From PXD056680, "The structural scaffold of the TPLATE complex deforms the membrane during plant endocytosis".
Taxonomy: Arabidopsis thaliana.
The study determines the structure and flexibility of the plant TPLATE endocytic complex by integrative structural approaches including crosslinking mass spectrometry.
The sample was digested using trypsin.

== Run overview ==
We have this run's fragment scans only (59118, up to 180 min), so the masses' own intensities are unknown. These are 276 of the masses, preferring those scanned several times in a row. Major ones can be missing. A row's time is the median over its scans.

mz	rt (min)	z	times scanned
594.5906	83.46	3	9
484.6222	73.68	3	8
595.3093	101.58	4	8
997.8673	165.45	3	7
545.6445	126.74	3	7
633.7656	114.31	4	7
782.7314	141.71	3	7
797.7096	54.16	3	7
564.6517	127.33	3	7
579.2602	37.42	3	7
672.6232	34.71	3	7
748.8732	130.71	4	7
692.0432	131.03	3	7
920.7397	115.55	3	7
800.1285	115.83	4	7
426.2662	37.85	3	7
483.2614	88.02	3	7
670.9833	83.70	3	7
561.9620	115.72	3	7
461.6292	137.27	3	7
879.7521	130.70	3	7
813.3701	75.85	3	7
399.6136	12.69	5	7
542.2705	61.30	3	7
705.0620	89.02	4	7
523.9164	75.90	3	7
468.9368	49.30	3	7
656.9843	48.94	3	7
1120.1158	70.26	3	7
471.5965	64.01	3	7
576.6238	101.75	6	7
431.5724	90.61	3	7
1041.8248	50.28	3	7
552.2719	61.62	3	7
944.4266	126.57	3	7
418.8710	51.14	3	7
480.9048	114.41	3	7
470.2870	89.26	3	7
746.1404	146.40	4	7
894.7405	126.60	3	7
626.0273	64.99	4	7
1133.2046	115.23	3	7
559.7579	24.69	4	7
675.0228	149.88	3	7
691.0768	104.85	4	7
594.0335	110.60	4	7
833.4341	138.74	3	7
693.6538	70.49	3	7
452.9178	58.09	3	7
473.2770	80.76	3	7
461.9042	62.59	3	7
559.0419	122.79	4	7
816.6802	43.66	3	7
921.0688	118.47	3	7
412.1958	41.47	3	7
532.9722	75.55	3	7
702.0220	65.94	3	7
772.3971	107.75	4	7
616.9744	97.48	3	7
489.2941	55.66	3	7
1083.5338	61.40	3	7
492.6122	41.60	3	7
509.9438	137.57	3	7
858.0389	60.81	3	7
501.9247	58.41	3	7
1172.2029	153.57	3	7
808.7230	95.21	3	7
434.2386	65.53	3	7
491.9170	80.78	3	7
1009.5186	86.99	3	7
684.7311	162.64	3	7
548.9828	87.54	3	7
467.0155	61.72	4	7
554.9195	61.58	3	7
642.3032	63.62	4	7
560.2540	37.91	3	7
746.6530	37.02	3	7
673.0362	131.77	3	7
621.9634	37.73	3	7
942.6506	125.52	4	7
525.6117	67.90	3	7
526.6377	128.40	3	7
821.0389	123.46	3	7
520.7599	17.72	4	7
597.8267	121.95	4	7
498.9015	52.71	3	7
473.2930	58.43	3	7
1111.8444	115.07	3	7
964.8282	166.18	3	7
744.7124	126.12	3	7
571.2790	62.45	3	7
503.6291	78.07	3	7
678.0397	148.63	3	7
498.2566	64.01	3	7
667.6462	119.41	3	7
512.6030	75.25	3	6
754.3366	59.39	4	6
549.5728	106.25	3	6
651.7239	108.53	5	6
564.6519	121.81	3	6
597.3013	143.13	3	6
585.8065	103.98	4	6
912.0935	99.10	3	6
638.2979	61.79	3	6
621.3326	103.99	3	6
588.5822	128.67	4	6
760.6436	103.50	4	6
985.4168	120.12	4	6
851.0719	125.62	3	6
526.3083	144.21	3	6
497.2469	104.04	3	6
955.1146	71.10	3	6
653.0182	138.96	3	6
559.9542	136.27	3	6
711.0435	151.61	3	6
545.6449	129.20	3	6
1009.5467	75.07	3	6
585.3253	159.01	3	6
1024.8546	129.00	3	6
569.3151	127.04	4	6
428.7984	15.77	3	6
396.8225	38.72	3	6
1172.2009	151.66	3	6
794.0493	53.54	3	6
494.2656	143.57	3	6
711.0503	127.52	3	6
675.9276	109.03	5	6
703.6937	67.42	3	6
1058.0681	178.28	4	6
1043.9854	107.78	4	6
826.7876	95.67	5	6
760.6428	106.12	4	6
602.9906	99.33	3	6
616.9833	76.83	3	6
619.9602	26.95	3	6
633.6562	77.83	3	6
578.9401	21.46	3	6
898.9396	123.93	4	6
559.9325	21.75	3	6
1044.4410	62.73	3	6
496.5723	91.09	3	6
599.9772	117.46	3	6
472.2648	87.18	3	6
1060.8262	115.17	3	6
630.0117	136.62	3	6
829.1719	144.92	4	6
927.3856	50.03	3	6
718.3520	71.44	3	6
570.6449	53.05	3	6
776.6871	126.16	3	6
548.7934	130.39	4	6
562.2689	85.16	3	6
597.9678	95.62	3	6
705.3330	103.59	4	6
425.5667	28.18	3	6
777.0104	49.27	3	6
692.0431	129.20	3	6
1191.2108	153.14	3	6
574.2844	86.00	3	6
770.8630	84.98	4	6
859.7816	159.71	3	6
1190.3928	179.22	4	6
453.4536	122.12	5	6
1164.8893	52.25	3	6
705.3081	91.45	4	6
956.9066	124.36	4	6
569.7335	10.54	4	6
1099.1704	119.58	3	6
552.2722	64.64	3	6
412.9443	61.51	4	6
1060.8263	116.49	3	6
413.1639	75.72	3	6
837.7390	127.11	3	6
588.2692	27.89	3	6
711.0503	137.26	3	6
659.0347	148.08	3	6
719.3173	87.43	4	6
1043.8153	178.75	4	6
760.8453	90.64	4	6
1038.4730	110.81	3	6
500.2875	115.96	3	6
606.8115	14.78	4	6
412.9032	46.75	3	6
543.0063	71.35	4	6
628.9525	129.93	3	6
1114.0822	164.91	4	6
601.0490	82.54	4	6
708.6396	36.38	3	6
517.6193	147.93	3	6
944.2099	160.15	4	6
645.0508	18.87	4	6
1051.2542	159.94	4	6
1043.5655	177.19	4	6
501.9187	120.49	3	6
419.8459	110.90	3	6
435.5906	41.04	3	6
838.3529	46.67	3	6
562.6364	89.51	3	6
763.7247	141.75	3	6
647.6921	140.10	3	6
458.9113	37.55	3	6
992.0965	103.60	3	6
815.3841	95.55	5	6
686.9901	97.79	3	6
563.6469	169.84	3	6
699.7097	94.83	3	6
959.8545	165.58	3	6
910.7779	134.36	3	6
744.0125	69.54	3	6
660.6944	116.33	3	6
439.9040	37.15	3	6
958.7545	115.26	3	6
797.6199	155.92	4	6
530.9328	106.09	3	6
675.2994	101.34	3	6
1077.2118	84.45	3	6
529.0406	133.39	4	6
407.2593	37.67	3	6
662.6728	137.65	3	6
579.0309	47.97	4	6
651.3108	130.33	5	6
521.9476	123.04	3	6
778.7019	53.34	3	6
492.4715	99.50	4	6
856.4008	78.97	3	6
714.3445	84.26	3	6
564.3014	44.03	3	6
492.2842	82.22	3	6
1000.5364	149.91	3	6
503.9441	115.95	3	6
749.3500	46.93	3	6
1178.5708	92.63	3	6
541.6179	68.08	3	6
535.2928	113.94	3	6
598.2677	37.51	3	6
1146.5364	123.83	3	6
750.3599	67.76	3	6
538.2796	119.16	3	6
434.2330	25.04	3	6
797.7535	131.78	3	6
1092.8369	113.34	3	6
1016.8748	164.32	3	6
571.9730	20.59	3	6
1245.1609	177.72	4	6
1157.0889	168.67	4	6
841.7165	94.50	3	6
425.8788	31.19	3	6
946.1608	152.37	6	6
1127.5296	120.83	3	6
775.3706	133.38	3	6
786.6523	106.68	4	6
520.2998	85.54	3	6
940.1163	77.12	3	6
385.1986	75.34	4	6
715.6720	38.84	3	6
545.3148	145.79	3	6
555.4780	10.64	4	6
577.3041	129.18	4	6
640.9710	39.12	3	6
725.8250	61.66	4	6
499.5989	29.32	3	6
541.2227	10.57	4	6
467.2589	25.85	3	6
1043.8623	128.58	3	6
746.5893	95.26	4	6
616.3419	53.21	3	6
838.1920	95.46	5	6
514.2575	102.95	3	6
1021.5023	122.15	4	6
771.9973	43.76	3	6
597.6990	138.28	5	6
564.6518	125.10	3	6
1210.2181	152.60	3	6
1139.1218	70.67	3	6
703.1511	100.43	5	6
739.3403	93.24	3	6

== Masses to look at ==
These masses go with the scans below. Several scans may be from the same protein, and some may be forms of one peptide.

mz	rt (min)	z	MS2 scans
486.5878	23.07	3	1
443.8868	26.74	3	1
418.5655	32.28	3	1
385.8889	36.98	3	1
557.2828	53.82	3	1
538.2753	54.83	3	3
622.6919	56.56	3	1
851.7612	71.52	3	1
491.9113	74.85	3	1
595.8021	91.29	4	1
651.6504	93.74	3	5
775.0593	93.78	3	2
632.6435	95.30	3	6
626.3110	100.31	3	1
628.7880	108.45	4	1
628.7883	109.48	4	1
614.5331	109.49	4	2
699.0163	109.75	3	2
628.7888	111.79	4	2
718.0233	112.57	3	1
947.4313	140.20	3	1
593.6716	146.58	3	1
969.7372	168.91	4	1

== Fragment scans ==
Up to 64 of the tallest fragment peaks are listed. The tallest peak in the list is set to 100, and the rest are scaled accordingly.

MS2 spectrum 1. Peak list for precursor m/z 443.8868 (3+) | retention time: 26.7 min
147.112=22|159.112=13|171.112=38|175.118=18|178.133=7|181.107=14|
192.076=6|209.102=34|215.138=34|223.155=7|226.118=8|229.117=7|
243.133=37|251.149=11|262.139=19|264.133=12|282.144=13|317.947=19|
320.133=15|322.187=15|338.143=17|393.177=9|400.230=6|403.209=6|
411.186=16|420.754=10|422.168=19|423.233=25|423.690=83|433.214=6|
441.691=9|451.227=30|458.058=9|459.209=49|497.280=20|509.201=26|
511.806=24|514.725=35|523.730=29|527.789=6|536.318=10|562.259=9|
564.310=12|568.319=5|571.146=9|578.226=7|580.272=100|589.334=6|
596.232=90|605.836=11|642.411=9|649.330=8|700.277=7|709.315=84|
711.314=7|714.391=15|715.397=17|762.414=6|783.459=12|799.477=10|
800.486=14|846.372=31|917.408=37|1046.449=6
Fragment assignments: y1 +K = 147.112; y2 +D = 262.139; y3 +C(+57.02) = 422.168; y4 +S = 509.201; y5 +S = 596.232; y6 +L = 709.315; y7 +H = 846.372; y7++ = 423.690; y8 +A = 917.408; y8++ = 459.209; y9 +E = 1046.449; y9++ = 523.730; y10++ +L = 580.272; b2 +GI = 171.112; y5-H2O = 578.226; y9-H2O++ = 514.725; internal-AH-CO = 181.107; internal-AH = 209.102; internal-LE-CO = 215.138; internal-HL-CO = 223.155; internal-LE = 243.133; internal-HL = 251.149; internal-EAH-H2O = 320.133; internal-AHL = 322.187; internal-EAH = 338.143; internal-LEAH = 451.227
Match: GILEAHLSSC(+57.02)DK
Posterior probability: 99%

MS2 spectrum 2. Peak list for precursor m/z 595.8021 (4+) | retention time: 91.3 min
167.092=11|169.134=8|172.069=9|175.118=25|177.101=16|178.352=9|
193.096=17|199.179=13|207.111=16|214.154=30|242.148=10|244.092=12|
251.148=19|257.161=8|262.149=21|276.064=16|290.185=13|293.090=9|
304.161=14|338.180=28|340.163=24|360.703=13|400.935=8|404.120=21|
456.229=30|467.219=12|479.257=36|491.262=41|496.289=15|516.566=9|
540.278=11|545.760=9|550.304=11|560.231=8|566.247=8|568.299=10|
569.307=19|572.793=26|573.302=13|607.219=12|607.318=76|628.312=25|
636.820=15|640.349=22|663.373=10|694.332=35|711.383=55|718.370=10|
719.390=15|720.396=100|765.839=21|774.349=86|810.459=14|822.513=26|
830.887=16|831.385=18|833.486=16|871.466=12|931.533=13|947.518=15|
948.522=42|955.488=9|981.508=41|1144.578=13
Fragment assignments: y1 +R = 175.118; y2 +S = 262.149; y3 +H(+57.02) = 456.229; y4 +L = 569.307; y5 +A = 640.349; y6 +A = 711.383; y7 +V = 810.459; y9 +GN = 981.508; y9++ = 491.262; y10 +Y = 1144.578; y10++ = 572.793; y11++ +Q = 636.820; y12++ +D = 694.332; y13++ +C(+57.02) = 774.349; y13+++ = 516.566; y14++ +L = 830.887; b2 +HL = 251.148; b4 +EV = 479.257; b5 +Q = 607.318; b5++ = 304.161; b6 +L = 720.396; b6++ = 360.703; b7 +L = 833.486; y11-NH3++ = 628.312; y13-NH3++ = 765.839; b9-H2O++ = 545.760; internal-GN = 172.069; internal-QL-CO = 214.154; internal-QL = 242.148; internal-DQ = 244.092; internal-C(+57.02)D = 276.064; internal-C(+57.02)DQ = 404.120; y14++ M+1 = 831.385
Match: HLEVQLLC(+57.02)DQYGNVAALH(+57.02)SR
Posterior probability: 90%

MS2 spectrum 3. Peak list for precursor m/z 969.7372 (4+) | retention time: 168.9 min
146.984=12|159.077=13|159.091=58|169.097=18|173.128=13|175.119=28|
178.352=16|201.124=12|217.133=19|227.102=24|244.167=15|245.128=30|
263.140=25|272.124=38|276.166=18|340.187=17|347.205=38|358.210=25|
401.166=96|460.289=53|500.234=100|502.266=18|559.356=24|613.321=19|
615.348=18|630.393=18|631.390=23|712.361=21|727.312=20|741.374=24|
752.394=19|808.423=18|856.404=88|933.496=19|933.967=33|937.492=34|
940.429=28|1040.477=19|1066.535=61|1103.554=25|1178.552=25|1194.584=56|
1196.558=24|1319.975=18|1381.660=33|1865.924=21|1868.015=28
Fragment assignments: y1 +R = 175.119; y2 +T = 276.166; y3 +A = 347.205; y4 +L = 460.289; y5 +V = 559.356; y6 +A = 630.393; y8 +C(+57.02)F = 937.492; y9 +E = 1066.535; y10 +Q = 1194.584; y15 = 1865.924; b2 +(+57.02)-VD = 272.124; b3 +E = 401.166; b4 +V = 500.234; b5 +L = 613.321; b6 +Q = 741.374; b7 +D = 856.404; internal-PF-CO = 217.133; internal-PE = 227.102; internal-PF = 245.128; internal-PEL = 340.187; internal-LPF = 358.210; Imm-W = 159.091
Match: (+57.02)-VDEVLQDLLNC(+57.02)LDSPELPFLQWQEC(+57.02)FAVLATR
Posterior probability: 40%

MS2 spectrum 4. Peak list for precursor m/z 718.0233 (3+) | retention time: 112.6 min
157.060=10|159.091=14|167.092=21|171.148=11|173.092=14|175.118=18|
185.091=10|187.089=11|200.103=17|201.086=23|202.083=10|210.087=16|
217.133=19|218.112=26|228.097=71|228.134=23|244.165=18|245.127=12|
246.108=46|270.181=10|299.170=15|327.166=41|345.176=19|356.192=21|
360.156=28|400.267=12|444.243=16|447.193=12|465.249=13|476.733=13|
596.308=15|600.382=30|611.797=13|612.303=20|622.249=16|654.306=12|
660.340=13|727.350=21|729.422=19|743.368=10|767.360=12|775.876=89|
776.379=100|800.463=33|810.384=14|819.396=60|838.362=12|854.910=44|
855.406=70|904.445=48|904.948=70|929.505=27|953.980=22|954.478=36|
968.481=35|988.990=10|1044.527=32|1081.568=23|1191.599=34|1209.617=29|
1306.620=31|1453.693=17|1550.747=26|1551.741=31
Fragment assignments: y2 +PK = 244.165; y3 +R = 400.267; y5 +SL = 600.382; y6 +E = 729.422; y7 +A = 800.463; y8 +E = 929.505; y9 +D = 1044.527; y10 +F = 1191.599; y10++ = 596.308; y11 +D = 1306.620; y12 +F = 1453.693; y12++ = 727.350; y13 +P = 1550.747; y13++ = 775.876; y14++ +S = 819.396; y15++ +A = 854.910; y16++ +V = 904.445; y17++ +V = 953.980; b2 +(+57.02)-TS = 246.108; b3 +V = 345.176; b4 +V = 444.243; y13-NH3++ = 767.360; y14-H2O++ = 810.384; y18-NH3++ = 988.990; b2-H2O = 228.097; b3-H2O = 327.166; a2 = 218.112; internal-EA-CO = 173.092; internal-SP = 185.091; internal-EA = 201.086; internal-PF-CO = 217.133; internal-PF = 245.127; internal-VVA = 270.181; internal-PFD = 360.156; internal-PFDFD = 622.249; y13++ M+1 = 776.379; y15++ M+1 = 855.406; y16++ M+1 = 904.948; y17++ M+1 = 954.478; y13 M+1 = 1551.741
Match: (+57.02)-TSVVASPFDFDEAESLRPK
Posterior probability: 65%

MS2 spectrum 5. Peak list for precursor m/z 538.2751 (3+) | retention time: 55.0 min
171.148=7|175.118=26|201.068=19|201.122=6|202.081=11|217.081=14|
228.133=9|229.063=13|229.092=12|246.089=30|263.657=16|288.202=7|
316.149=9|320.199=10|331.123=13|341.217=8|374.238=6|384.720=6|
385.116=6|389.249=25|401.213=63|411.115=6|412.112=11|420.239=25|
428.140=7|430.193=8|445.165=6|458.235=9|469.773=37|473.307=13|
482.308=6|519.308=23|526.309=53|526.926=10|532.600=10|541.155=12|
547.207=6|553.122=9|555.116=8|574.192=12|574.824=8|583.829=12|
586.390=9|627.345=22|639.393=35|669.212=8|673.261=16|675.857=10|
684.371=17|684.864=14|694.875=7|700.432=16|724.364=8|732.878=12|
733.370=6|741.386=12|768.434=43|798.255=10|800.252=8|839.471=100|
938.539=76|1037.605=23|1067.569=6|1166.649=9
Fragment assignments: y1 +R = 175.118; y2 +L = 288.202; y3 +T = 389.249; y4 +H = 526.309; y4++ = 263.657; y5 +I = 639.393; y5++ = 320.199; y6 +E = 768.434; y6++ = 384.720; y7 +A = 839.471; y7++ = 420.239; y8 +V = 938.539; y8++ = 469.773; y9 +V = 1037.605; y9++ = 519.308; y10 +E = 1166.649; y10++ = 583.829; y11++ +S = 627.345; y12++ +N = 684.371; y13++ +N = 741.386; b2 +MN = 246.089; y10-H2O++ = 574.824; y12-NH3++ = 675.857; y13-NH3++ = 732.878; b2-NH3 = 229.063; precursor-NH3+++ = 532.600; internal-NS = 202.081; internal-SE = 217.081; internal-NN = 229.092; internal-SEV = 316.149; internal-NSE = 331.123; internal-NSEV = 430.193; internal-NNSE = 445.165
Match: MNNSEVVAEIHTLR
Posterior probability: 99%

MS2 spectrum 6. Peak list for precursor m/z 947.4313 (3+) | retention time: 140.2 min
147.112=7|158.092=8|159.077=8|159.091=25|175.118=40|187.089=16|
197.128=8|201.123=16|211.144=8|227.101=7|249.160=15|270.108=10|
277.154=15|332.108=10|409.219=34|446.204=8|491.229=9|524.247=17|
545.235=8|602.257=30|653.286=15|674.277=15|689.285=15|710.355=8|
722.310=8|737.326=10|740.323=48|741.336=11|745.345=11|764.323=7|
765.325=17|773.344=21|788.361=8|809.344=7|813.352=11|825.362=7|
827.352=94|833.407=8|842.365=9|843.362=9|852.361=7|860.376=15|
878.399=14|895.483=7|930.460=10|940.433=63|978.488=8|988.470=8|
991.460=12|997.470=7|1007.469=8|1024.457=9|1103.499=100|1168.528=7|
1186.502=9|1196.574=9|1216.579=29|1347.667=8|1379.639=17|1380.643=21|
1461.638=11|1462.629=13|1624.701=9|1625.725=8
Fragment assignments: y1 +R = 175.118; y3 +YA = 409.219; y4 +D = 524.247; y5 +E = 653.286; y6 +S = 740.323; y7 +S = 827.352; y8 +L = 940.433; y9 +Y = 1103.499; y10 +I = 1216.579; y11 +Y = 1379.639; b5 = 545.235; b6 +E = 674.277; b7 +V = 773.344; b8 +S = 860.376; b12 = 1186.502; b14 +FQ = 1461.638; b15 +Y = 1624.701; y1-NH3 = 158.092; y6-H2O = 722.310; y7-H2O = 809.344; y12-H2O++ = 745.345; b8-H2O = 842.365; internal-LS = 201.123; internal-YI-CO = 249.160; internal-PGN(+0.98) = 270.108; internal-YI = 277.154; internal-SDE = 332.108; internal-PGN(+0.98)GFQ = 602.257; Imm-W = 159.091; b8-H2O M+1 = 843.362; y11 M+1 = 1380.643
Match: VGWSDEVSPGN(+0.98)GFQYIYLSSEDYAR
Posterior probability: 90%

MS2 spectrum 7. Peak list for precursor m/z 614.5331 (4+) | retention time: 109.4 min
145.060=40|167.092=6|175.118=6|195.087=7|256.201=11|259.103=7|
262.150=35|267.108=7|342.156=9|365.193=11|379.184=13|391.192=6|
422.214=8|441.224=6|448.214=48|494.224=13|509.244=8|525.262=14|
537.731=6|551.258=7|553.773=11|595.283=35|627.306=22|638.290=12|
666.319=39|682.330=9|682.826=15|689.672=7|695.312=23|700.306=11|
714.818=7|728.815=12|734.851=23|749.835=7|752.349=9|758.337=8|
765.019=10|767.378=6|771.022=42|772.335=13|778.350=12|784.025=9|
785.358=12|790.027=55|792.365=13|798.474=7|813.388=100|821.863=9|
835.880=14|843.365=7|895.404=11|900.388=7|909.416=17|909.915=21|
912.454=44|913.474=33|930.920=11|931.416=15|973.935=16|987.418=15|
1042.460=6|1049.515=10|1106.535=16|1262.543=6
Fragment assignments: y1 +R = 175.118; y2 +S = 262.150; y3 +E = 391.192; y4 +G = 448.214; y5 +F = 595.283; y6 +A = 666.319; y7 +F = 813.388; y8 +V = 912.454; y9 +H = 1049.515; y9++ = 525.262; y10 +G = 1106.535; y10++ = 553.773; y11++ +F = 627.306; y13++ +SQ = 734.851; y14++ +D = 792.365; y15++ +S = 835.880; y16++ +F = 909.416; y17++ +E = 973.935; y18++ +H = 1042.460; y18+++ = 695.312; y21+++ +GGI = 771.022; y22+++ +G = 790.027; b2 +SG = 145.060; b4 +GG = 259.103; b6 +IH = 509.244; b7 +E = 638.290; b8 +F = 785.358; b10 +SD = 987.418; b11++ +S = 537.731; b15++ = 772.335; b16++ +V = 821.863; b17++ +F = 895.404; b18++ +A = 930.920; y12-H2O++ = 682.330; y12-NH3++ = 682.826; internal-GH-CO = 167.092; internal-GH = 195.087; internal-HE = 267.108; internal-FGH = 342.156; internal-GGIH = 365.193; internal-FGHV = 441.224; y16++ M+1 = 909.915; b18++ M+1 = 931.416
Match: SGGGIHEFSDSQFGHVFAFGESR
Posterior probability: 99%

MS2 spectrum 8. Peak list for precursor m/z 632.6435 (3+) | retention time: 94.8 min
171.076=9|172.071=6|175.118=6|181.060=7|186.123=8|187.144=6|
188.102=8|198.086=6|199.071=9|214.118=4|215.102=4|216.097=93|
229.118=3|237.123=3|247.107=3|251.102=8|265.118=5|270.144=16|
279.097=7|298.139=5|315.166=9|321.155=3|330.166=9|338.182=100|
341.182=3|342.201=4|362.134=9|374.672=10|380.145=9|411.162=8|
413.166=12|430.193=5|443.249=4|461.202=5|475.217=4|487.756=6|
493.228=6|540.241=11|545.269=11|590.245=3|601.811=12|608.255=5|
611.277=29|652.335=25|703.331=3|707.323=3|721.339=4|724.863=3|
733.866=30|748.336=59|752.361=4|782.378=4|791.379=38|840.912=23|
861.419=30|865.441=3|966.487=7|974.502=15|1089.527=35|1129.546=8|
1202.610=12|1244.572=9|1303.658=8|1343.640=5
Fragment assignments: y1 +R = 175.118; y2 +Y = 338.182; y4 +SD = 540.241; y5 +A = 611.277; y6 +H = 748.336; y6++ = 374.672; y7 +L = 861.419; y8 +L = 974.502; y8++ = 487.756; y9 +D = 1089.527; y9++ = 545.269; y10 +I = 1202.610; y10++ = 601.811; y11 +T = 1303.658; y11++ = 652.335; y12++ +Y = 733.866; y13++ +D = 791.379; y14++ +V = 840.912; b2 +TN = 216.097; b3 +V = 315.166; b4 +D = 430.193; y2-NH3 = 321.155; y12-H2O++ = 724.863; y13-H2O++ = 782.378; b2-H2O = 198.086; b2-NH3 = 199.071; b3-NH3 = 298.139; b4-NH3 = 413.166; a2 = 188.102; internal-NV-CO = 186.123; internal-NV = 214.118; internal-VD = 215.102; internal-ID = 229.118; internal-YT-CO = 237.123; internal-YT-H2O = 247.107; internal-DY-CO = 251.102; internal-YT = 265.118; internal-DY = 279.097; internal-TID = 330.166; internal-IDL = 342.201; internal-DYT-H2O = 362.134; internal-DYT = 380.145; internal-HASD = 411.162; internal-TIDL = 443.249; internal-DYTI = 493.228
Match: TNVDYTIDLLHASDYR
Posterior probability: 99%

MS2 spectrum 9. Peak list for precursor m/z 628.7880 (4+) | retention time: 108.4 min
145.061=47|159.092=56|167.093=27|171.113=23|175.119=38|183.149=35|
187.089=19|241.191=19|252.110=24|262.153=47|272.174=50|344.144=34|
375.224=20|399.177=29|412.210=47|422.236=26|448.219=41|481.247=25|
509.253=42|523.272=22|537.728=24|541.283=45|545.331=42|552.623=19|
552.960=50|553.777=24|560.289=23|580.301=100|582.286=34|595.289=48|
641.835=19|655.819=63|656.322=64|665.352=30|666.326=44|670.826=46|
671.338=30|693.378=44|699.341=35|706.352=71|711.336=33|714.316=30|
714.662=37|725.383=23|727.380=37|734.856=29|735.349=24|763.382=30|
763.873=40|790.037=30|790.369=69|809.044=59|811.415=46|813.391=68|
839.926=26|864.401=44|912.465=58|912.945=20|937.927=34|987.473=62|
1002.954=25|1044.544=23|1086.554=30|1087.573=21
Against scan 7, the neutral mass is about 57.02 Da heavier. The peaks in common include scan 7's b11++, y1, y2, y4, y5, y6, y7 and y8. Moved by the same mass, divided by the ion's charge: scan 7's y9++ to 553.777, y10++ to 582.286, y11++ to 655.819, y15++ to 864.401, y16++ to 937.927.
Fragment assignments: y1 +R = 175.119; y2 +S = 262.153; y4 +GE = 448.219; y5 +F = 595.289; y6 +A = 666.326; y7 +F = 813.391; y8 +V = 912.465; y9++ +H(+57.02) = 553.777; y10++ +G = 582.286; y11++ +F = 655.819; y13++ +SQ = 763.382; y15++ +SD = 864.401; y16++ +F = 937.927; y18+++ +HE = 714.316; y21+++ +GGI = 790.037; y22+++ +G = 809.044; b2 +SG = 145.061; b6 = 509.253; b11++ = 537.728; y12-NH3++ = 711.336; y11++ M+1 = 656.322; y21+++ M+1 = 790.369
Match: SGGGIHEFSDSQFGH(+57.02)VFAFGESR
Posterior probability: 90%

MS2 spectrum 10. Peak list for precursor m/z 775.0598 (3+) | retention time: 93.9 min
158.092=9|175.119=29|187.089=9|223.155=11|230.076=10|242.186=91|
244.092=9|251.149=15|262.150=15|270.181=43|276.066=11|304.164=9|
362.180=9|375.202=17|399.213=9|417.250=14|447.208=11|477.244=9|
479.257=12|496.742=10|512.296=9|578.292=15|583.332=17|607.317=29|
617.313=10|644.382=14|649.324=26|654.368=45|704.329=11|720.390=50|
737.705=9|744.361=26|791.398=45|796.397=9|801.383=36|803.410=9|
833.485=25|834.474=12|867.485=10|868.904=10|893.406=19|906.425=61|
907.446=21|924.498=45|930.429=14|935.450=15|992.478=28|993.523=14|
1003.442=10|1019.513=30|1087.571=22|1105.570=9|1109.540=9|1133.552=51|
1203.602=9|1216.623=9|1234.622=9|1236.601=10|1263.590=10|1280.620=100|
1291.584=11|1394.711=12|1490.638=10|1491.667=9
Relative to scan 2, this peptide measures about 57.02 Da lighter. The peaks in common include scan 2's b2, b4, b5, b5++, b6, b7, y1 and y2. Shifted by that mass: scan 2's y3 to 399.213, y4 to 512.296, y5 to 583.332, y6 to 654.368, y9 to 924.498.
Fragment assignments: y1 +R = 175.119; y2 +S = 262.150; y3 +H = 399.213; y4 +L = 512.296; y5 +A = 583.332; y6 +A = 654.368; y8 +NV = 867.485; y9 +G = 924.498; y10 +Y = 1087.571; b2 +HL = 251.149; b4 +EV = 479.257; b5 +Q = 607.317; b5++ = 304.164; b6 +L = 720.390; b7 +L = 833.485; b7++ = 417.250; b8 +C(+57.02) = 993.523; b10 +DQ = 1236.601; b16++ = 906.425; y1-NH3 = 158.092; b3-H2O = 362.180; a2 = 223.155
Match: HLEVQLLC(+57.02)DQYGNVAALHSR
Posterior probability: 99%

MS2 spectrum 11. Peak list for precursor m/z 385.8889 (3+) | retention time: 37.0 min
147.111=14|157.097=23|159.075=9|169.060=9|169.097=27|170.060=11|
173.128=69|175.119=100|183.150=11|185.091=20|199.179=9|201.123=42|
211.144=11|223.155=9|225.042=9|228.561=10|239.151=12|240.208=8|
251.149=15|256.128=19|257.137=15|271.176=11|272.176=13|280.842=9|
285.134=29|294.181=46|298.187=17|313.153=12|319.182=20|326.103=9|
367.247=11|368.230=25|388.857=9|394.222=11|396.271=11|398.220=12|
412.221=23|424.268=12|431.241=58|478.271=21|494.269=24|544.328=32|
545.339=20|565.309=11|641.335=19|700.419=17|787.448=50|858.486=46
Fragment assignments: y1 +K = 147.111; y2 +F = 294.181; y3 +H = 431.241; y4 +I = 544.328; y6 +GV = 700.419; y7 +S = 787.448; y7++ = 394.222; y8 +A = 858.486; y9++ +P = 478.271; y9+++ = 319.182; b2 +LS = 201.123; a2 = 173.128; internal-SPA = 256.128; internal-PASG = 313.153; internal-IHF = 398.220; internal-PASGV = 412.221
Match: LSPASGVIHFK
Posterior probability: 50%
Other candidates: ISPASGVIHFK, 50%

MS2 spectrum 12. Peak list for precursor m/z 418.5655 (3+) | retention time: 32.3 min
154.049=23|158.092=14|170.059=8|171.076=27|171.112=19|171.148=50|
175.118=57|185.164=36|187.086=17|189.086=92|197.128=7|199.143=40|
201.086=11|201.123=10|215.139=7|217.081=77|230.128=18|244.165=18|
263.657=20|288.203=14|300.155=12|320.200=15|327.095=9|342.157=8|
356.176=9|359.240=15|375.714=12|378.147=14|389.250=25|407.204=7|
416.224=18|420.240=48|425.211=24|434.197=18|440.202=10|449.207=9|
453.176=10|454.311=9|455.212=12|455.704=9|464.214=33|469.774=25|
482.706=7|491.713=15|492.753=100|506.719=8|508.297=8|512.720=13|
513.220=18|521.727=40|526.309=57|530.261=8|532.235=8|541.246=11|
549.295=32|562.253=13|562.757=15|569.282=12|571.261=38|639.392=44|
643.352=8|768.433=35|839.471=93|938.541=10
Compared with scan 5, this peptide measures about 359.13 Da lighter. Shared peaks include scan 5's y4++, y5, y5++, y6, y7, y7++, y8 and y8++.
Fragment assignments: y1 +R = 175.118; y2 +L = 288.203; y3 +T = 389.250; y4 +H = 526.309; y4++ = 263.657; y5 +I = 639.392; y5++ = 320.200; y6 +E = 768.433; y7 +A = 839.471; y7++ = 420.240; y8 +V = 938.541; y8++ = 469.774; b2 +SE = 217.081; y1-NH3 = 158.092; y4-H2O = 508.297; y6-H2O++ = 375.714; a2 = 189.086; internal-VA = 171.112; internal-VV-CO = 171.148; internal-TL-H2O = 197.128; internal-VV = 199.143; internal-AE = 201.086; internal-TL = 215.139; internal-VAE = 300.155
Match: SEVVAEIHTLR
Posterior probability: 99%

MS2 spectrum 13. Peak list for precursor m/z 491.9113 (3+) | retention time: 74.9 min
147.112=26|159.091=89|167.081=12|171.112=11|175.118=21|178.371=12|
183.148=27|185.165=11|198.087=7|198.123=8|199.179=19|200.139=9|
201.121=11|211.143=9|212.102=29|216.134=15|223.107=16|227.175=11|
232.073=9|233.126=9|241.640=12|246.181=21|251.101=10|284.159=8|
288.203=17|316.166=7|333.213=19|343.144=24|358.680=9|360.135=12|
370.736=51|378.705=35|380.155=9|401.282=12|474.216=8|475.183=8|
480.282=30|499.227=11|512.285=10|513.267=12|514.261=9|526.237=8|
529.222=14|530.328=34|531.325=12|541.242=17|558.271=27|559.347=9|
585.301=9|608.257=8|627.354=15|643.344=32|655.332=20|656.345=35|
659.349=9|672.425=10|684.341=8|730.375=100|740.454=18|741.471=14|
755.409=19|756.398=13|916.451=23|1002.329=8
Fragment assignments: y1 +K = 147.112; y2 +V = 246.181; y3 +S = 333.213; y4 +F = 480.282; y5 +Y = 643.344; y6 +S = 730.375; y7 +W = 916.451; b2 +SK = 216.134; b5 +PNM = 558.271; b2-H2O = 198.123; b5-NH3 = 541.242; internal-PNM = 343.144; internal-PNMW = 529.222; Imm-W = 159.091
Match: SKPNMWSYFSVK
Posterior probability: 99%

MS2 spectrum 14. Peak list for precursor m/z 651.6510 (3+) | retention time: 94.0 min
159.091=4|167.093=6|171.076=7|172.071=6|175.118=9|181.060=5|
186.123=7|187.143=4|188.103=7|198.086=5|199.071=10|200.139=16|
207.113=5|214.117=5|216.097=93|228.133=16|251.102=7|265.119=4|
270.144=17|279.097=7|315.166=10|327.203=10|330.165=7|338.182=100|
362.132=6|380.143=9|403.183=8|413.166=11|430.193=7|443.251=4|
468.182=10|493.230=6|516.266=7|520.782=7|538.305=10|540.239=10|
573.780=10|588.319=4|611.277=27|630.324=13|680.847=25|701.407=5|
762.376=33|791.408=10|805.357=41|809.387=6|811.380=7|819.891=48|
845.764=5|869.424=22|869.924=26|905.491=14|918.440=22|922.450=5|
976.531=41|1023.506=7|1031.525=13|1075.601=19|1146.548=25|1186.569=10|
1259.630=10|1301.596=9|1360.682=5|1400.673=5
Against scan 8, this peptide measures about 57.02 Da heavier. The peaks in common include scan 8's b2, b3, b4, y1, y2, y4 and y5. Moved by the same mass, divided by the ion's charge: that scan's y6 to 805.357, y6++ to 403.183, y7 to 918.440, y8 to 1031.525, y8++ to 516.266.
Fragment assignments: y1 +R = 175.118; y2 +Y = 338.182; y4 +SD = 540.239; y5 +A = 611.277; y6 +H(+57.02) = 805.357; y6++ = 403.183; y7 +L = 918.440; y8 +L = 1031.525; y8++ = 516.266; y9 +D = 1146.548; y9++ = 573.780; y10 +I = 1259.630; y10++ = 630.324; y11 +T = 1360.682; y11++ = 680.847; y12++ +Y = 762.376; y13++ +D = 819.891; y14++ +V = 869.424; b2 +TN = 216.097; b3 +V = 315.166; b4 +D = 430.193; y13-NH3++ = 811.380; b2-H2O = 198.086; b2-NH3 = 199.071; b4-NH3 = 413.166; a2 = 188.103; internal-NV-CO = 186.123; internal-NV = 214.117; internal-DY-CO = 251.102; internal-YT = 265.119; internal-DY = 279.097; internal-TID = 330.165; internal-DYT-H2O = 362.132; internal-DYT = 380.143; internal-TIDL = 443.251; internal-H(+57.02)ASD = 468.182; internal-DYTI = 493.230; y14++ M+1 = 869.924
Match: TNVDYTIDLLH(+57.02)ASDYR
Posterior probability: 90%

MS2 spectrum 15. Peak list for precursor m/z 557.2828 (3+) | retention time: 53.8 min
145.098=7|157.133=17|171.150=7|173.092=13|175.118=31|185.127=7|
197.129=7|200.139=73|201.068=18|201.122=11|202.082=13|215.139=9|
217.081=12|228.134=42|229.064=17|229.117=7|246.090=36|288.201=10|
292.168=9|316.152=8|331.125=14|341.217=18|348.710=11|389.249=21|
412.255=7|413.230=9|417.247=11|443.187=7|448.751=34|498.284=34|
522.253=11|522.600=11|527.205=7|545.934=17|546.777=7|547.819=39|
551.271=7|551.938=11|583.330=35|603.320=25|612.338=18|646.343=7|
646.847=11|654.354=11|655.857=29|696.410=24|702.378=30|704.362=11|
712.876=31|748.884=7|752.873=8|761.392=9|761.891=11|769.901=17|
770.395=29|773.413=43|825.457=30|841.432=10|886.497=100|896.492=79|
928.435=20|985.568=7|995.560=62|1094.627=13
Relative to scan 5, the neutral mass is about 57.02 Da heavier. The peaks in common include that scan's b2, y1, y2 and y3. Shifted by that mass, divided by the ion's charge: that scan's y4 to 583.330, y4++ to 292.168, y5 to 696.410, y5++ to 348.710, y6 to 825.457.
Fragment assignments: y1 +R = 175.118; y2 +L = 288.201; y3 +T = 389.249; y4 +H(+57.02) = 583.330; y4++ = 292.168; y5 +I = 696.410; y5++ = 348.710; y6 +E = 825.457; y6++ = 413.230; y7 +A = 896.492; y7++ = 448.751; y8 +V = 995.560; y8++ = 498.284; y9 +V = 1094.627; y9++ = 547.819; y10++ +E = 612.338; y11++ +S = 655.857; y12++ +N = 712.876; y13++ +N = 769.901; b2 +MN = 246.090; y11-H2O++ = 646.847; y12-NH3++ = 704.362; y13-NH3++ = 761.392; b2-NH3 = 229.064; precursor-H2O+++ = 551.271; internal-TL-H2O = 197.129; internal-EV-CO = 201.122; internal-NS = 202.082; internal-TL = 215.139; internal-SE = 217.081; internal-EV = 229.117; internal-SEV = 316.152; internal-NSE = 331.125; y13-NH3++ M+1 = 761.891
Match: MNNSEVVAEIH(+57.02)TLR
Posterior probability: 90%

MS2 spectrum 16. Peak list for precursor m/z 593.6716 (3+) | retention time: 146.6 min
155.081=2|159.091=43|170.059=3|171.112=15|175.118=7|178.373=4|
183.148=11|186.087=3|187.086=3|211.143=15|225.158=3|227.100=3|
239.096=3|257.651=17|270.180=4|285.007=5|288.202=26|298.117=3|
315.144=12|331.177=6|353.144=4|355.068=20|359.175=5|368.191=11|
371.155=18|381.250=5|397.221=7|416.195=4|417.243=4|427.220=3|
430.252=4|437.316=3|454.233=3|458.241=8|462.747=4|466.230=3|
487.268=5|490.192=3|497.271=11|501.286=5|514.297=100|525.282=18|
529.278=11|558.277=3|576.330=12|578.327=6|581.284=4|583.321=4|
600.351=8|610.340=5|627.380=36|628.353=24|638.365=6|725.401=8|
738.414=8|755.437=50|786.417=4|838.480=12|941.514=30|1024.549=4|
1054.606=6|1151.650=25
Fragment assignments: y1 +R = 175.118; y2 +I = 288.202; y3 +E = 417.243; y4 +P = 514.297; y4++ = 257.651; y5 +I = 627.380; y6 +Q = 755.437; y7 +W = 941.514; y8 +L = 1054.606; y9 +P = 1151.650; y9++ = 576.330; b2 +VA = 171.112; b3 +V = 270.180; b5 +GM = 458.241; b8 +GIP = 725.401; b9 +L = 838.480; y4-NH3 = 497.271; y6-NH3 = 738.414; y7-NH3++ = 462.747; b7-H2O = 610.340; internal-IP-CO = 183.148; internal-IP = 211.143; internal-PE = 227.100; internal-WQ = 315.144; internal-AVGM = 359.175; internal-GIPL = 381.250; internal-PLW = 397.221; internal-PLWQ = 525.282; internal-PLWQI = 638.365; Imm-W = 159.091
Match: VAVGMGIPLWQIPEIR
Posterior probability: 50%
Other candidates: VAVGMGIPLWQIPELR, 50%

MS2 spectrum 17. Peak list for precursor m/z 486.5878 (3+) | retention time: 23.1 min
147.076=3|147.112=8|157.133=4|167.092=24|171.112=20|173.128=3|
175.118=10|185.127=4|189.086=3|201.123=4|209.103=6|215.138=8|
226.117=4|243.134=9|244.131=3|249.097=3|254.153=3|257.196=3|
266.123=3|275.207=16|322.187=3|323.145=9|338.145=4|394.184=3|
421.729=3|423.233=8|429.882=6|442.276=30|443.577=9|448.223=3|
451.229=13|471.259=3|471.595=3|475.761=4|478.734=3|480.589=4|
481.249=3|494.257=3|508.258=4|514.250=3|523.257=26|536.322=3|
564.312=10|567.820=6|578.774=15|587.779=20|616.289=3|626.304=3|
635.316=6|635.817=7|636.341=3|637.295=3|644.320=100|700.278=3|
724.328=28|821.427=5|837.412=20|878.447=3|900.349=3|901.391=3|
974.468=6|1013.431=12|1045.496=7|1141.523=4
Relative to scan 1, this peptide measures about 128.10 Da heavier. Recurring here: that scan's b2 and y1. Moved by the same mass: scan 1's y4 to 637.295 (y5 here), y5 to 724.328 (y6 here), y6 to 837.412 (y7 here), y7 to 974.468 (y8 here), y8 to 1045.496 (y9 here).
Fragment assignments: y1 +K = 147.112; y2 +K = 275.207; y5 +SC(+57.02)D = 637.295; y6 +S = 724.328; y7 +L = 837.412; y8 +H = 974.468; y9 +A = 1045.496; y9++ = 523.257; y10++ +E = 587.779; y11++ +L = 644.320; y11+++ = 429.882; b2 +GI = 171.112; y2-H2O = 257.196; y8-H2O++ = 478.734; y9-H2O++ = 514.250; y10-H2O++ = 578.774; y11-H2O++ = 635.316; internal-LS-CO = 173.128; internal-LS = 201.123; internal-AH = 209.103; internal-LE-CO = 215.138; internal-LE = 243.134; internal-DK = 244.131; internal-AHL = 322.187; internal-EAH = 338.145; internal-LEAH = 451.229; y11-H2O++ M+1 = 635.817
Match: GILEAHLSSC(+57.02)DKK
Posterior probability: 99%

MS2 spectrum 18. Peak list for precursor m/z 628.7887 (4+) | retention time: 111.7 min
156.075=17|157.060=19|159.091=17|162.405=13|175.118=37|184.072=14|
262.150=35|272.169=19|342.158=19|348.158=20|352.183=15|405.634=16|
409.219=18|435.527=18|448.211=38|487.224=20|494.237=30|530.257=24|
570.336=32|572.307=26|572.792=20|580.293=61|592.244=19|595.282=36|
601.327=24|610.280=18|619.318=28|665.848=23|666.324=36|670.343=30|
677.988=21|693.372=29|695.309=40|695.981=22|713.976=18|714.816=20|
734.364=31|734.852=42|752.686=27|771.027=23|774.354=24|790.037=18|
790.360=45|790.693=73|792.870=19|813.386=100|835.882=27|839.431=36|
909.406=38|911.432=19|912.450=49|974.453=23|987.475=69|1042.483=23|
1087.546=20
Same precursor as scan 9, but 3 min later. A modification may sit on another residue here, which would move the fragments between the two sites. The peaks in common include that scan's y1, y2, y4, y5, y6, y7 and y8.
Fragment assignments: y1 +R = 175.118; y2 +S = 262.150; y4 +GE = 448.211; y5 +F = 595.282; y6 +A = 666.324; y7 +F = 813.386; y8 +V = 912.450; y13++ = 734.852; y15++ +SD = 835.882; y16++ +F = 909.406; y18++ +HE = 1042.483; y21+++ +GGI = 771.027; y22+++ +G = 790.037; b7 = 695.309; b7++ = 348.158; b2-H2O = 184.072; internal-FGH = 342.158
Match: (+57.02)-SGGGIHEFSDSQFGHVFAFGESR
Posterior probability: 55%
Other candidates: SGGGIH(+57.02)EFSDSQFGHVFAFGESR, 15%

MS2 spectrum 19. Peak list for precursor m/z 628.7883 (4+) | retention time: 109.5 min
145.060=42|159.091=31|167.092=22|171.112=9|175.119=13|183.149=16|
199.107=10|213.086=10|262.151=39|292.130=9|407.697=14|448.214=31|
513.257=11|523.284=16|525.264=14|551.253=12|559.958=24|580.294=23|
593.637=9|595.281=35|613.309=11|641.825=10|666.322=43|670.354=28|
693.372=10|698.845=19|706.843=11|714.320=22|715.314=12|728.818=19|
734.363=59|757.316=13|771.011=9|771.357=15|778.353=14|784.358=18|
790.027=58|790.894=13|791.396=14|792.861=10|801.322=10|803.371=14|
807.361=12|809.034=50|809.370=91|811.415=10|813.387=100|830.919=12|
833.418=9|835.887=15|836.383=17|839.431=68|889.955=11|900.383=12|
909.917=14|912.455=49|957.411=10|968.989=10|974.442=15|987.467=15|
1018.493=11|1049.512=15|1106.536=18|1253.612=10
The same precursor as scan 9. A modification may sit on another residue here, which would move the fragments between the two sites. Recurring here: scan 9's y4, y5, y6, y7, y8, y18+++, y21+++ and y22+++.
Fragment assignments: y1 +R = 175.119; y2 +S = 262.151; y4 +GE = 448.214; y5 +F = 595.281; y6 +A = 666.322; y7 +F = 813.387; y8 +V = 912.455; y9 +H = 1049.512; y9++ = 525.264; y10 +G = 1106.536; y11 +F = 1253.612; y15++ = 835.887; y18+++ +H(+57.02)EF = 714.320; y21+++ +GGI = 790.027; y22+++ +G = 809.034; b2 +SG = 145.060; internal-GI = 171.112; y22+++ M+1 = 809.370; y15++ M+1 = 836.383
Match: SGGGIH(+57.02)EFSDSQFGHVFAFGESR
Posterior probability: 50%
Other candidates: SGGGIHE(+57.02)FSDSQFGHVFAFGESR, 10%; (+57.02)-SGGGIHEFSDSQFGHVFAFGESR, 10%

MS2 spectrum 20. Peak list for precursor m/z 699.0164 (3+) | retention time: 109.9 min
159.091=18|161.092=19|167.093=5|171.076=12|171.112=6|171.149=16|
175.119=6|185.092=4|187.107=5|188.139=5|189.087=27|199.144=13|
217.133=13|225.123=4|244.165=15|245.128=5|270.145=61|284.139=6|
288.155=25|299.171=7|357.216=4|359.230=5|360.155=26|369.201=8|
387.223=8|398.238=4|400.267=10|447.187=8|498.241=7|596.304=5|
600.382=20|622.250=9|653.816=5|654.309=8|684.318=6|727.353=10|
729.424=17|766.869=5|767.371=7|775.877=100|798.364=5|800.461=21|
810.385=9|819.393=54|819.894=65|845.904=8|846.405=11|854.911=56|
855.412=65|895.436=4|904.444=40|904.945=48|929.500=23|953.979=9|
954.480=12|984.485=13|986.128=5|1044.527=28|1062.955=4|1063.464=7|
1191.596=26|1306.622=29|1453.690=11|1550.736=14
Fragment assignments: y2 +PK = 244.165; y3 +R = 400.267; y5 +SL = 600.382; y6 +E = 729.424; y7 +A = 800.461; y8 +E = 929.500; y9 +D = 1044.527; y10 +F = 1191.596; y10++ = 596.304; y11 +D = 1306.622; y11++ = 653.816; y12 +F = 1453.690; y12++ = 727.353; y13 +P = 1550.736; y13++ = 775.877; y14++ +S = 819.393; y15++ +A = 854.911; y17++ +VV = 953.979; b2 +TS = 189.087; b3 +V = 288.155; b4 +V = 387.223; b9 = 904.444; y13-H2O++ = 766.869; y14-H2O++ = 810.385; y15-H2O++ = 845.904; y15-NH3++ = 846.405; y16-H2O++ = 895.436; b2-H2O = 171.076; b3-H2O = 270.145; a2 = 161.092; a4 = 359.230; internal-VA = 171.112; internal-VV-CO = 171.149; internal-SP = 185.092; internal-SV = 187.107; internal-VV = 199.144; internal-PF-CO = 217.133; internal-PF = 245.128; internal-SVVA = 357.216; internal-PFD = 360.155; internal-SPFD = 447.187; internal-PFDFD = 622.250; y13-H2O++ M+1 = 767.371; y14++ M+1 = 819.894; y15++ M+1 = 855.412; y17++ M+1 = 954.480
Match: TSVVASPFDFDEAESLRPK
Posterior probability: 99%

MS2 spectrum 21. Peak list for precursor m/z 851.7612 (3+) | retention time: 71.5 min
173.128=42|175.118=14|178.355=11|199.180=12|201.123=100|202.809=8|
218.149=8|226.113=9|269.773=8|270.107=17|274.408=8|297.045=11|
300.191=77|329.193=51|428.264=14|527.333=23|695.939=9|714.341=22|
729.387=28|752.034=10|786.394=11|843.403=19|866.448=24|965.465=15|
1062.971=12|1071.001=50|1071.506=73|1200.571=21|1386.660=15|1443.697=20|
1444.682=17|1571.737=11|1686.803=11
Fragment assignments: y1 +R = 175.118; y3 +PG = 329.193; y4 +V = 428.264; y5 +V = 527.333; y7 +SD = 729.387; y8 +H = 866.448; y11 +NGY = 1200.571; y13 +SV = 1386.660; y14 +G = 1443.697; y16 +GA = 1571.737; y17++ +N = 843.403; y22++ = 1071.001; y23+++ +L = 752.034; b2 +TV = 201.123; b3 +V = 300.191; a2 = 173.128; internal-PDG = 270.107; y22++ M+1 = 1071.506
Match: TVVLPDGSVNGAGSVNGYHSDVVPGR
Posterior probability: 99%

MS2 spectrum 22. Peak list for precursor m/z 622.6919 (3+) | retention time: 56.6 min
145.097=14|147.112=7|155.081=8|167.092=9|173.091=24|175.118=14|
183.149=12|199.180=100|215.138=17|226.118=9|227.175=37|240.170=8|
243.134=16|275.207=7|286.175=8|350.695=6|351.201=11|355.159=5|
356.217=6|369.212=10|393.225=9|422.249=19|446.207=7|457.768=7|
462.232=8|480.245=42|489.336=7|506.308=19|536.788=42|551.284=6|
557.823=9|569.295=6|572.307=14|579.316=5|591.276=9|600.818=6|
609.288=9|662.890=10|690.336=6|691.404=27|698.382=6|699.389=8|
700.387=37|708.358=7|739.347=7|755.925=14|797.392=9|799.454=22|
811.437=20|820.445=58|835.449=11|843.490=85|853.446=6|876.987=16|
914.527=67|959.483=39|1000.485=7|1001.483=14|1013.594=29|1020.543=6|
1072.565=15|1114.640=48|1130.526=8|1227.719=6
Fragment assignments: y1 +K = 147.112; y2 +K = 275.207; y4 +TI = 489.336; y7 +PQE = 843.490; y7++ = 422.249; y8 +A = 914.527; y8++ = 457.768; y9 +V = 1013.594; y10 +T = 1114.640; y10++ = 557.823; y11 +I = 1227.719; y12++ +P = 662.890; y13++ +G = 691.404; y14++ +E = 755.925; y15++ +E = 820.445; y16++ +I = 876.987; b2 +II = 227.175; b3 +E = 356.217; y15-H2O++ = 811.437; b8-H2O = 835.449; a2 = 199.180; internal-GP = 155.081; internal-IT = 215.138; internal-PQ = 226.118; internal-IE = 243.134; internal-PQE = 355.159; internal-GPIT = 369.212
Match: IIEEGPITVAPQETIKK
Posterior probability: 99%

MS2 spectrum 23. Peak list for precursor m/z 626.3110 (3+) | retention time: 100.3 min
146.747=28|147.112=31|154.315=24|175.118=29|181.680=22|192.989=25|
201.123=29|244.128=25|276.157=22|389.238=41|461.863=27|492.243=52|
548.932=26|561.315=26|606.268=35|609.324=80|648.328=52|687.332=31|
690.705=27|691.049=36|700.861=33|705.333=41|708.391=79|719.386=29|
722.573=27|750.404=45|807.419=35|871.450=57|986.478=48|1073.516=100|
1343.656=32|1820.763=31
Fragment assignments: y1 +K = 147.112; y2 +E = 276.157; y3 +L = 389.238; y5 +GY = 609.324; y6 +V = 708.391; y7 +Y = 871.450; y8 +D = 986.478; y9 +S = 1073.516; b7 = 606.268; b8 +V = 705.333; b8-H2O = 687.332
Match: ASTTSSAVVSDYVGYLEK
Posterior probability: 99%

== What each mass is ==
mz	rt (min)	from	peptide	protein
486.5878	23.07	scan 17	GILEAHLSSC(+57.02)DKK	a variant or close relative of ACC2
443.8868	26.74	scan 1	GILEAHLSSC(+57.02)DK	a variant or close relative of ACC2
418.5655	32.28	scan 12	SEVVAEIHTLR	ACC2 (or a close relative)
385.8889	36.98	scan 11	LSPASGVIHFK (I or L uncertain)	ACC2 (or a close relative)
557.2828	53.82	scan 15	MNNSEVVAEIH(+57.02)TLR	a variant or close relative of ACC2
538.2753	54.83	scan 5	MNNSEVVAEIHTLR	a variant or close relative of ACC2
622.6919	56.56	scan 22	IIEEGPITVAPQETIKK	ACC2
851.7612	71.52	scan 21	TVVLPDGSVNGAGSVNGYHSDVVPGR	ACC2
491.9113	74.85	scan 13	SKPNMWSYFSVK	ACC2
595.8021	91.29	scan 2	HLEVQLLC(+57.02)DQYGNVAALH(+57.02)SR	a variant or close relative of ACC2
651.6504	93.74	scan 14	TNVDYTIDLLH(+57.02)ASDYR	ACC2 (or a close relative)
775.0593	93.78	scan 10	HLEVQLLC(+57.02)DQYGNVAALHSR	a variant or close relative of ACC2
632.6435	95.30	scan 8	TNVDYTIDLLHASDYR	ACC2 (or a close relative)
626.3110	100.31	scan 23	ASTTSSAVVSDYVGYLEK	ACC2
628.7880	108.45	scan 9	SGGGIHEFSDSQFGH(+57.02)VFAFGESR	ACC2 (or a close relative)
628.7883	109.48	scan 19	SGGGIH(+57.02)EFSDSQFGHVFAFGESR (uncertain)	ACC2 (or a close relative), if the peptide is right
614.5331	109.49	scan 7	SGGGIHEFSDSQFGHVFAFGESR	ACC2 (or a close relative)
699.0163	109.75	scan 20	TSVVASPFDFDEAESLRPK	ACC2
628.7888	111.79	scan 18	(+57.02)-SGGGIHEFSDSQFGHVFAFGESR (uncertain)	ACC2 (or a close relative), if the peptide is right
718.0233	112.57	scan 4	(+57.02)-TSVVASPFDFDEAESLRPK (uncertain)	ACC2, if the peptide is right
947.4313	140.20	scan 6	VGWSDEVSPGN(+0.98)GFQYIYLSSEDYAR	a variant or close relative of ACC2
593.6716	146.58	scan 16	VAVGMGIPLWQIPEIR (I or L uncertain)	ACC2 (or a close relative)
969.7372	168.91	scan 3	(+57.02)-VDEVLQDLLNC(+57.02)LDSPELPFLQWQEC(+57.02)FAVLATR (only a guess)	ACC2, if the peptide is right

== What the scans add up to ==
- Scans 1, 2, 5, 6, 7, 8, 9, 10, 11, 12, 13, 14, 15, 16, 17, 20, 21, 22 and 23: 15 peptides of Acetyl-CoA carboxylase 2 (ACC2, F4I1L3) or of its close relatives. Scans 3, 4, 18 and 19 may belong here too.